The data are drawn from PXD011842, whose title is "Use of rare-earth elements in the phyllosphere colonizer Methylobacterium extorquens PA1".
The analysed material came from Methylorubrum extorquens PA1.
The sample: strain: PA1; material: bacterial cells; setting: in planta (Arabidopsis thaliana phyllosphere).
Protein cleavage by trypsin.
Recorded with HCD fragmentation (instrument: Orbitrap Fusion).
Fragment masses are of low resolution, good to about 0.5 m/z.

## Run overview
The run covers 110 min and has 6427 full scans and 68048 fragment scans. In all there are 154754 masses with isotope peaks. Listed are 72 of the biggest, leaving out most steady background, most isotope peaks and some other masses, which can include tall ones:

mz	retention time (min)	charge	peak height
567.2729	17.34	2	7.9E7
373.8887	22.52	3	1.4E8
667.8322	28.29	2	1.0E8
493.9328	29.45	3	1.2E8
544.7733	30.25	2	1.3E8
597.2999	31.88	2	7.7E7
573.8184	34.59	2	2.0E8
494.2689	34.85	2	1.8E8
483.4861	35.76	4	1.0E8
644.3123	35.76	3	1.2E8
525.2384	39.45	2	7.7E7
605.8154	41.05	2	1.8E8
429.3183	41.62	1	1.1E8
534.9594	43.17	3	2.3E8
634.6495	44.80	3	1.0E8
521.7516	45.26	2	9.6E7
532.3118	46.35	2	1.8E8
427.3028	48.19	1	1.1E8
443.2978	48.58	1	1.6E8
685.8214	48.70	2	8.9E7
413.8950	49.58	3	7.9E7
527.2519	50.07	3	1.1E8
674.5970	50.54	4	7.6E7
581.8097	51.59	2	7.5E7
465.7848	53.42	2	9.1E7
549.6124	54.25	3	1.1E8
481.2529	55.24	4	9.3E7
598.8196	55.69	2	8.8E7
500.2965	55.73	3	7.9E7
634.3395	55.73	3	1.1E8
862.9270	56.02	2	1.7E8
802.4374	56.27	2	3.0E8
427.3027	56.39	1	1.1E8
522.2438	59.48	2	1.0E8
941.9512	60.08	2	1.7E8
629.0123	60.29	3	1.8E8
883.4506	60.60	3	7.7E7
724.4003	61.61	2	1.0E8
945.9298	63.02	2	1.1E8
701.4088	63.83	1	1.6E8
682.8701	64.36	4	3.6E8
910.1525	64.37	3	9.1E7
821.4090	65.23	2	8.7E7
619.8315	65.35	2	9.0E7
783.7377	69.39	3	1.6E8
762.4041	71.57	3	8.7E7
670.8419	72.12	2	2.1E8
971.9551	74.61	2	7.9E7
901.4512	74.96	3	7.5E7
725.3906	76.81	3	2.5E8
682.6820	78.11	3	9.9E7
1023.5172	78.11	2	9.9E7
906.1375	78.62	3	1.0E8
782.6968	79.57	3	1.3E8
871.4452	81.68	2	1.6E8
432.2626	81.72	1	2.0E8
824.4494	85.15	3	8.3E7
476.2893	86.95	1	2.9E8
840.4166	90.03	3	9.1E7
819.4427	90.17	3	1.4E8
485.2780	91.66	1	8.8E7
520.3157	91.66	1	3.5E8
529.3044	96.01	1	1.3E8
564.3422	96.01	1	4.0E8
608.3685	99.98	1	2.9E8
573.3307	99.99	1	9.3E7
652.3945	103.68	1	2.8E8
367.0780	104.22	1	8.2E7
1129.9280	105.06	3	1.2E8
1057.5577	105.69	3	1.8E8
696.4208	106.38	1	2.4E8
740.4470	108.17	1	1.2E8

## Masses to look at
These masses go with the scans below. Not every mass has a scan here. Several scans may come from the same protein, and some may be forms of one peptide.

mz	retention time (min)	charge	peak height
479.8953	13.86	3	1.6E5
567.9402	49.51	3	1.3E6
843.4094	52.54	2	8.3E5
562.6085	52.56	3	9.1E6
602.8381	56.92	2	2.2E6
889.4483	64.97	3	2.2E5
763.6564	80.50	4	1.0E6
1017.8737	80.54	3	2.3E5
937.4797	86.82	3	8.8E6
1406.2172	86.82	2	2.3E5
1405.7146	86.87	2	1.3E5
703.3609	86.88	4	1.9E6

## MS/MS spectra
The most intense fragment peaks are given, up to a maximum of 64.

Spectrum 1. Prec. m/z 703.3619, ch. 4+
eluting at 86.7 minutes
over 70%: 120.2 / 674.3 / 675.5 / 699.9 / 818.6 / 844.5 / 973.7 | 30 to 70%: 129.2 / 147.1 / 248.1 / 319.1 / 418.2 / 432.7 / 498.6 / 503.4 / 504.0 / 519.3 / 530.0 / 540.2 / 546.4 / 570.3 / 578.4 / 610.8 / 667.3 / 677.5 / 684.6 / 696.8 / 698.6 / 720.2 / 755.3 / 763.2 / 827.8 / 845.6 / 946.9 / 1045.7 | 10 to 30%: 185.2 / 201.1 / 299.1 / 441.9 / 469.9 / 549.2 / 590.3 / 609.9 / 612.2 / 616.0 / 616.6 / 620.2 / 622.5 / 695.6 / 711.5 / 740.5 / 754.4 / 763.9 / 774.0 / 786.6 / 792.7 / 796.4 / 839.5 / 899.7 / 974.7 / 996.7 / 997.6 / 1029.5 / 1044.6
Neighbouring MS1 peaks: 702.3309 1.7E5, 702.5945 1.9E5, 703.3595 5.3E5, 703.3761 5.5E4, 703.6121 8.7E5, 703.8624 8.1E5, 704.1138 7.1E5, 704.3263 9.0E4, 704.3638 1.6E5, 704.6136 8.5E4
Assigned peaks:
mz,ion
147.1,y1 +K
248.1,y2 +T
319.1,y3 +A
418.2,y4 +V
674.3,y6 +QQ
844.5,y8 +GL
1044.6,y10 +AE
796.4,y15^2+
946.9,y18^2+ +GDE
299.1,b3 +QAV
610.8,b11^2+
720.2,b13^2+ +FA
763.2,b14^2+ +S
827.8,b15^2+ +Q
754.4,b14-H2O^2+
546.4,y5 or b10^2+
120.2,imm. F
Assignment: QAVSEIYKGDEFASQLAEGLQQVATK 0.99

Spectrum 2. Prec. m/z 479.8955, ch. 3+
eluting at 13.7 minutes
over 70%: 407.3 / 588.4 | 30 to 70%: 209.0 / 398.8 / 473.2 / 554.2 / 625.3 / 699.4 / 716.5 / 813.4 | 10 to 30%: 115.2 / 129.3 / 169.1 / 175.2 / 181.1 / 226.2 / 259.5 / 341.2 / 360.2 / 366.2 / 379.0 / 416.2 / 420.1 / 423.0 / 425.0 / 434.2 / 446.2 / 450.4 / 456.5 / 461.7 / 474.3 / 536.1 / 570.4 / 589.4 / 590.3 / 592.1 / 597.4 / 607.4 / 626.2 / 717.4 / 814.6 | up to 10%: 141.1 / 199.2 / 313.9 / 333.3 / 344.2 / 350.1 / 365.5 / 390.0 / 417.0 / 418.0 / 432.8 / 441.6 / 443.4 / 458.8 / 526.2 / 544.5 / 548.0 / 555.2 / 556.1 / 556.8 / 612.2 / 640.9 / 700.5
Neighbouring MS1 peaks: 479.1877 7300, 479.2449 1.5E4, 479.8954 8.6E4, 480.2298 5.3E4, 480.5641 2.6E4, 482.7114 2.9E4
Assigned peaks:
mz,ion
175.2,y1 +R
416.2,y3 +QL
473.2,y4 +G
588.4,y5 +D
716.5,y6 +Q
813.4,y7 +P
407.3,y7^2+
209.0,b2 +HA
554.2,b5 +SEE
625.3,b6 +A
536.1,b5-H2O
417.0,b8-H2O^2+
181.1,a2
474.3,y4 isotope
555.2,b5 isotope
589.4,y5 isotope
626.2,b6 isotope
717.4,y6 isotope
814.6,y7 isotope
Assignment: HASEEAPQDGQLR 0.99

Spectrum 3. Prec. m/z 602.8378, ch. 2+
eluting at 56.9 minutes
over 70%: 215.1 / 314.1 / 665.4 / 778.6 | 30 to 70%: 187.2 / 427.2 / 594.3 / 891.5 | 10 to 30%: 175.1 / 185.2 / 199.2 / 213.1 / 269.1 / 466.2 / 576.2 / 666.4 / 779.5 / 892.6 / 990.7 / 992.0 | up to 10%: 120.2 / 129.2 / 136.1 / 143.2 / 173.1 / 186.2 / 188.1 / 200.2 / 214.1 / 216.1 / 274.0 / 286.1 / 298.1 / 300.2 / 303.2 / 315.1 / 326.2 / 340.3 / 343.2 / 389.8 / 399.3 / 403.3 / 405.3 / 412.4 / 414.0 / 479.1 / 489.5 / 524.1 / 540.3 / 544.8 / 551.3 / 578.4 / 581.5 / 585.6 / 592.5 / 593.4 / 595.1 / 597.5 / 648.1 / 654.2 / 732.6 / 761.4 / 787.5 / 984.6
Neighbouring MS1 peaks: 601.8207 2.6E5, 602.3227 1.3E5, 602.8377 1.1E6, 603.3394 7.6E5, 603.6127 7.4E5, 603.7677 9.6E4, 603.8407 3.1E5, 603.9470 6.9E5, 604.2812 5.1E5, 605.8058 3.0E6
Assigned peaks:
mz,ion
175.1,y1 +R
303.2,y2 +Q
466.2,y3 +Y
665.4,y5 +AQ
778.6,y6 +I
389.8,y6^2+
891.5,y7 +I
990.7,y8 +V
215.1,b2 +DV
314.1,b3 +V
427.2,b4 +I
540.3,b5 +I
576.2,y4-H2O
761.4,y6-NH3
187.2,a2
399.3,a4
136.1,imm. Y
666.4,y5 isotope
779.5,y6 isotope
892.6,y7 isotope
Assignment: DVVIIAQYQR 0.99

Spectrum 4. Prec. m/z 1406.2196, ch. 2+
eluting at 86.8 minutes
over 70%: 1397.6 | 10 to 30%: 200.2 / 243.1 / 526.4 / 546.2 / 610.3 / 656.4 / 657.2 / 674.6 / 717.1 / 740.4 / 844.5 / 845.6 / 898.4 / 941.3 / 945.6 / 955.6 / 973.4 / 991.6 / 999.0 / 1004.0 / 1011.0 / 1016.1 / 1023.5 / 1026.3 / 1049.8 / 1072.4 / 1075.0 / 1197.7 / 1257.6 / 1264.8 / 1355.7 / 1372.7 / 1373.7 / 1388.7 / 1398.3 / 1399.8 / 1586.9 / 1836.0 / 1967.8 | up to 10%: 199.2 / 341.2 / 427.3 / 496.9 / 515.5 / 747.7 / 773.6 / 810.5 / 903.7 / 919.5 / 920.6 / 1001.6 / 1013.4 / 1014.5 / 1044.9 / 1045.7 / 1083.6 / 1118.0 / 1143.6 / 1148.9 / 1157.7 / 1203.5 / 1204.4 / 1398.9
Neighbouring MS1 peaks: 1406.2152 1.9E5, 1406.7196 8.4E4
Assigned peaks:
mz,ion
546.2,y5
674.6,y6 +Q
844.5,y8 +GL
973.4,y9 +E
1157.7,y11 +LA
1372.7,y13 +SQ
1148.9,y21^2+
200.2,b2 +QA
919.5,b8
656.4,y6-H2O
657.2,y6-NH3
955.6,y9-H2O
1355.7,y13-NH3
610.3,b6-H2O
1203.5,b11-NH3
1397.6,p-NH3^2+
845.6,y8 isotope
1373.7,y13 isotope
Assignment: QAVSEIYKGDEFASQLAEGLQQVATK as its M+1 isotope 0.90

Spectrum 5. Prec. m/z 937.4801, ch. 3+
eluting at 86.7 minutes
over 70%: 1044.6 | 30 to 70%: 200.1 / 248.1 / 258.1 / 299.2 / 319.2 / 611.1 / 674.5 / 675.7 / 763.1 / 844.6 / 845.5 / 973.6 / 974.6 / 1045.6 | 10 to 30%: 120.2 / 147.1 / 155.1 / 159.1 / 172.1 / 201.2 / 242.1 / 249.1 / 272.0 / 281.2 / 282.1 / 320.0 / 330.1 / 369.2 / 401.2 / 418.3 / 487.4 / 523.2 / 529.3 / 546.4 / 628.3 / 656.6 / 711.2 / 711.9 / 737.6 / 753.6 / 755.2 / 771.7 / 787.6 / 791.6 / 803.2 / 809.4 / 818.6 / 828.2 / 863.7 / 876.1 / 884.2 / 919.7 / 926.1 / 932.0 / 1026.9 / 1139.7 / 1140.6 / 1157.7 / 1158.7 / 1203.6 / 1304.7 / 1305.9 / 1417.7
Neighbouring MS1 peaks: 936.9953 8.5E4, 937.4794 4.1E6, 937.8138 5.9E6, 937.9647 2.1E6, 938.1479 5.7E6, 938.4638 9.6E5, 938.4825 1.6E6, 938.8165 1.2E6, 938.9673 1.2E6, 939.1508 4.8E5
Same neutral mass as scan 1, at another charge and at about the same time. Recurring here: scan 1's b14^2+, y1, y2, y3, y4, y6, y8 and y10.
Assigned peaks:
mz,ion
147.1,y1 +K
248.1,y2 +T
319.2,y3 +A
418.3,y4 +V
546.4,y5 +Q
674.5,y6 +Q
787.6,y7 +L
844.6,y8 +G
973.6,y9 +E
1044.6,y10 +A
1157.7,y11 +L
809.4,y22^3+
200.1,b2 +QA
299.2,b3 +V
258.1,b5^2+ +SE
628.3,b6 +I
611.1,b11^2+
763.1,b14^2+ +FAS
884.2,b16^2+ +QL
919.7,b17^2+ +A
1140.6,y11-NH3
281.2,b3-H2O
282.1,b3-NH3
369.2,b4-NH3
1203.6,b11-NH3
818.6,b15-H2O^2+
172.1,a2
487.4,y9^2+ or a5
1139.7,y11-H2O or y21-H2O^2+
120.2,imm. F
845.5,y8 isotope
974.6,y9 isotope
1045.6,y10 isotope
1158.7,y11 isotope
Assignment: QAVSEIYKGDEFASQLAEGLQQVATK 0.99

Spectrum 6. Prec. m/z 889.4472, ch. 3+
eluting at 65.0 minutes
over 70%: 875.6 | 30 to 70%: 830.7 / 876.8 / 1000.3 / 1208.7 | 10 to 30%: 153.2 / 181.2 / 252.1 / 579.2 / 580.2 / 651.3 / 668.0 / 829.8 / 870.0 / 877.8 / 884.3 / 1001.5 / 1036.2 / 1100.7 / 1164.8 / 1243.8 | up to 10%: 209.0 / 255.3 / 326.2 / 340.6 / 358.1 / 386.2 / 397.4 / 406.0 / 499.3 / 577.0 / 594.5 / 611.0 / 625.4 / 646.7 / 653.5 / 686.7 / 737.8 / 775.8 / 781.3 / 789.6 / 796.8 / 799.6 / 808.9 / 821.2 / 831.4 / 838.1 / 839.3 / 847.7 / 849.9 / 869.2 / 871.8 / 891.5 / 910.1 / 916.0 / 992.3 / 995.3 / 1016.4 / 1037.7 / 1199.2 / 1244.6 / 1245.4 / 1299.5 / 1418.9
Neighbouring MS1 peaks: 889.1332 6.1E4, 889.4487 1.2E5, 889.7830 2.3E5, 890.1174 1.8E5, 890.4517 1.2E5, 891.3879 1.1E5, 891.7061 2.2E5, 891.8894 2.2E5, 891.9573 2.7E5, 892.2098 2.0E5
Assigned peaks:
mz,ion
594.5,y4
891.5,y7 +IIA
737.8,y12^2+
1000.3,y17^2+
1164.8,y20^2+ +EEA
1243.8,y22^2+ +AS
181.2,b1 +(+43.01)-H
252.1,b2 +A
789.6,b14^2+
839.3,b15^2+ +V
1199.2,y21-H2O^2+
579.2,b5-H2O
153.2,a1
668.0,b18^3+ or b6
Assignment: (+43.01)-HASEEAPQDGQLRDVVIIAQYQR 0.85

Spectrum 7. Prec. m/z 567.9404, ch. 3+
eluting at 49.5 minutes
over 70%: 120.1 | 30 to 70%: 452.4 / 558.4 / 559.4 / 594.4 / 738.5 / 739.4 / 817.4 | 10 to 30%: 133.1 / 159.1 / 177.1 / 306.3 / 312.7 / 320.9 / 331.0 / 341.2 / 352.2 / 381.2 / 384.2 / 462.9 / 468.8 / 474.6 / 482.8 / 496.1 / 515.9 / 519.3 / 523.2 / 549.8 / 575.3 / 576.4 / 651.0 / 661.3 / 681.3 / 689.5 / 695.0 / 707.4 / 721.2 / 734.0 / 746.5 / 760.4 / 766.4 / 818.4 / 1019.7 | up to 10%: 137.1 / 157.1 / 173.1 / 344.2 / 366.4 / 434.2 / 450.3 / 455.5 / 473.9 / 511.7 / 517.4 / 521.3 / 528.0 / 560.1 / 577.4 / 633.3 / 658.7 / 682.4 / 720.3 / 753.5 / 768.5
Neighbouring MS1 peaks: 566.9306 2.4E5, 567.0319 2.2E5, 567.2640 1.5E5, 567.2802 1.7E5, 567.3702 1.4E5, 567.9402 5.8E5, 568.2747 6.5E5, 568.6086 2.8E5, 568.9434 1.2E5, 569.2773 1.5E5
Assigned peaks:
mz,ion
381.2,y3 +YAK
452.4,y4 +A
523.2,y5 +A
594.4,y6 +A
681.3,y7 +S
738.5,y8 +G
519.3,b4
689.5,b6 +GL
760.4,b7 +A
817.4,b8 +G
482.8,b9^2+ +F
511.7,b10^2+ +G
558.4,b5-H2O
661.3,b14^2+ or a6
120.1,imm. F
682.4,y7 isotope
818.4,b8 isotope
Assignment: M(+15.99)AHYGLAGFGSAAAYAK 0.98

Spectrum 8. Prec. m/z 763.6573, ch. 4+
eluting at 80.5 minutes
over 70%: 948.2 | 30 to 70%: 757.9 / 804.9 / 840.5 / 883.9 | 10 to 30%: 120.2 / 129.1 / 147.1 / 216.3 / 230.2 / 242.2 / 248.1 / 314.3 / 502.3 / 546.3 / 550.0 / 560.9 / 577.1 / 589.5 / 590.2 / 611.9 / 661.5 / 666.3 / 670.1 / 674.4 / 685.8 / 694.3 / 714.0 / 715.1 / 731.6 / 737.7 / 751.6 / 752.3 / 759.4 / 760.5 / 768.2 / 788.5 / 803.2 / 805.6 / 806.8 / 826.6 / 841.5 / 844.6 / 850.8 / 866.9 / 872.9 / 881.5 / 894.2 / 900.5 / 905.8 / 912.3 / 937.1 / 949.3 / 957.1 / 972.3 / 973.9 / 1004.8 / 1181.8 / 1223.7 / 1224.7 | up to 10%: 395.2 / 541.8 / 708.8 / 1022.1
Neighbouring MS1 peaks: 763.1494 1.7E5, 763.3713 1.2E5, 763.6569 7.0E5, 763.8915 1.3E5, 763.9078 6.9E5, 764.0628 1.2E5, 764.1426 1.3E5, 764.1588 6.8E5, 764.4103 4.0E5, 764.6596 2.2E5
Compared with scan 1, this peptide measures about 241.18 Da heavier. Recurring here: that scan's y1, y2, y6 and y8. Shifted by that mass, divided by the ion's charge: scan 1's b11^2+ to 731.6 (b13^2+ here), b13^2+ to 840.5 (b15^2+ here), b14^2+ to 883.9 (b16^2+ here), b15^2+ to 948.2 (b17^2+ here).
Assigned peaks:
mz,ion
147.1,y1 +K
248.1,y2 +T
546.3,y5 +QVA
674.4,y6 +Q
844.6,y8 +GL
242.2,b2 +LK
314.3,b6^2+
731.6,b13^2+
804.9,b14^2+ +F
840.5,b15^2+ +A
560.9,b15^3+
883.9,b16^2+ +S
948.2,b17^2+ +Q
1004.8,b18^2+ +L
129.1,y1-H2O
230.2,y2-H2O
826.6,y8-H2O
759.4,p-H2O^4+
120.2,imm. F
Assignment: LKQAVSEIYKGDEFASQLAEGLQQVATK 0.99

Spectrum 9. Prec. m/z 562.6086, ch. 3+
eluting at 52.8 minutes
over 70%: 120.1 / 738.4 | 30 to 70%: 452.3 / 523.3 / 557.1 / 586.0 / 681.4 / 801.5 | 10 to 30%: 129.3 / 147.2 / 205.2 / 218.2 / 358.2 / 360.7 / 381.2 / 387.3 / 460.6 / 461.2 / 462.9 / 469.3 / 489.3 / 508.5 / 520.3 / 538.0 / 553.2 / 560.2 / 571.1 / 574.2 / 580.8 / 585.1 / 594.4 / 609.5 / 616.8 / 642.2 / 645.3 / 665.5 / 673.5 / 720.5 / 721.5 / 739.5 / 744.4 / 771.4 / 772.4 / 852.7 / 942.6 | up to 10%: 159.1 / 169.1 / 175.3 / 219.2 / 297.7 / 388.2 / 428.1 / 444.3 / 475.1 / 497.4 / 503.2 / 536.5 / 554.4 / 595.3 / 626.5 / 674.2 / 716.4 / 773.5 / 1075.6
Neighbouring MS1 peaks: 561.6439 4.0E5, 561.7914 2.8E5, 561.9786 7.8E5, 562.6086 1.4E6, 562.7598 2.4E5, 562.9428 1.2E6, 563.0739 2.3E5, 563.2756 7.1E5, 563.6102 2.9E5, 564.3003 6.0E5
Compared with scan 7, the neutral mass is about 16.00 Da lighter. Shared peaks include scan 7's y3, y4, y5, y6, y7 and y8. Shifted by that mass: that scan's b6 to 673.5, b7 to 744.4, b8 to 801.5.
Assigned peaks:
mz,ion
147.2,y1 +K
218.2,y2 +A
381.2,y3 +Y
452.3,y4 +A
523.3,y5 +A
594.4,y6 +A
681.4,y7 +S
738.4,y8 +G
942.6,y10 +GF
674.2,y14^2+
560.2,b5
673.5,b6 +L
744.4,b7 +A
801.5,b8 +G
538.0,b11-H2O^2+
475.1,b9^2+ or a4
503.2,b4 or b10^2+
120.1,imm. F
595.3,y6 isotope
739.5,y8 isotope
Assignment: MAHYGLAGFGSAAAYAK 0.99

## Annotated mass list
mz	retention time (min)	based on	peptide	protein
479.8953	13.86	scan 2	HASEEAPQDGQLR	Ferritin-like domain-containing protein (A0A1P8QJF5)
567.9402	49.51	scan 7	M(+15.99)AHYGLAGFGSAAAYAK	Ferritin-like domain-containing protein (A0A1P8QJF5)
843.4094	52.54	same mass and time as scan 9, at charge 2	MAHYGLAGFGSAAAYAK	Ferritin-like domain-containing protein (A0A1P8QJF5)
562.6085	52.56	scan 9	MAHYGLAGFGSAAAYAK	Ferritin-like domain-containing protein (A0A1P8QJF5)
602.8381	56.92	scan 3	DVVIIAQYQR	Ferritin-like domain-containing protein (A0A1P8QJF5)
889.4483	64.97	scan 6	(+43.01)-HASEEAPQDGQLRDVVIIAQYQR	Ferritin-like domain-containing protein (A0A1P8QJF5)
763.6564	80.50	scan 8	LKQAVSEIYKGDEFASQLAEGLQQVATK	Ferritin-like domain-containing protein (A0A1P8QJF5)
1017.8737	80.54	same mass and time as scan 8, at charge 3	LKQAVSEIYKGDEFASQLAEGLQQVATK	Ferritin-like domain-containing protein (A0A1P8QJF5)
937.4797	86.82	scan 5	QAVSEIYKGDEFASQLAEGLQQVATK	Ferritin-like domain-containing protein (A0A1P8QJF5)
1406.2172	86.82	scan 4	QAVSEIYKGDEFASQLAEGLQQVATK as its M+1 isotope	Ferritin-like domain-containing protein (A0A1P8QJF5)
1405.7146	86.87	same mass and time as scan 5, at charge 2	QAVSEIYKGDEFASQLAEGLQQVATK	Ferritin-like domain-containing protein (A0A1P8QJF5)
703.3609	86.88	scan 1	QAVSEIYKGDEFASQLAEGLQQVATK	Ferritin-like domain-containing protein (A0A1P8QJF5)

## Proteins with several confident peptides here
- Scans 1, 2, 3, 4, 5, 6, 7, 8 and 9: 6 peptides of Ferritin-like domain-containing protein (KEC54_06445, A0A1P8QJF5, Methylorubrum extorquens). These scans cover residues 88-127 and 138-165 of its 165 residues.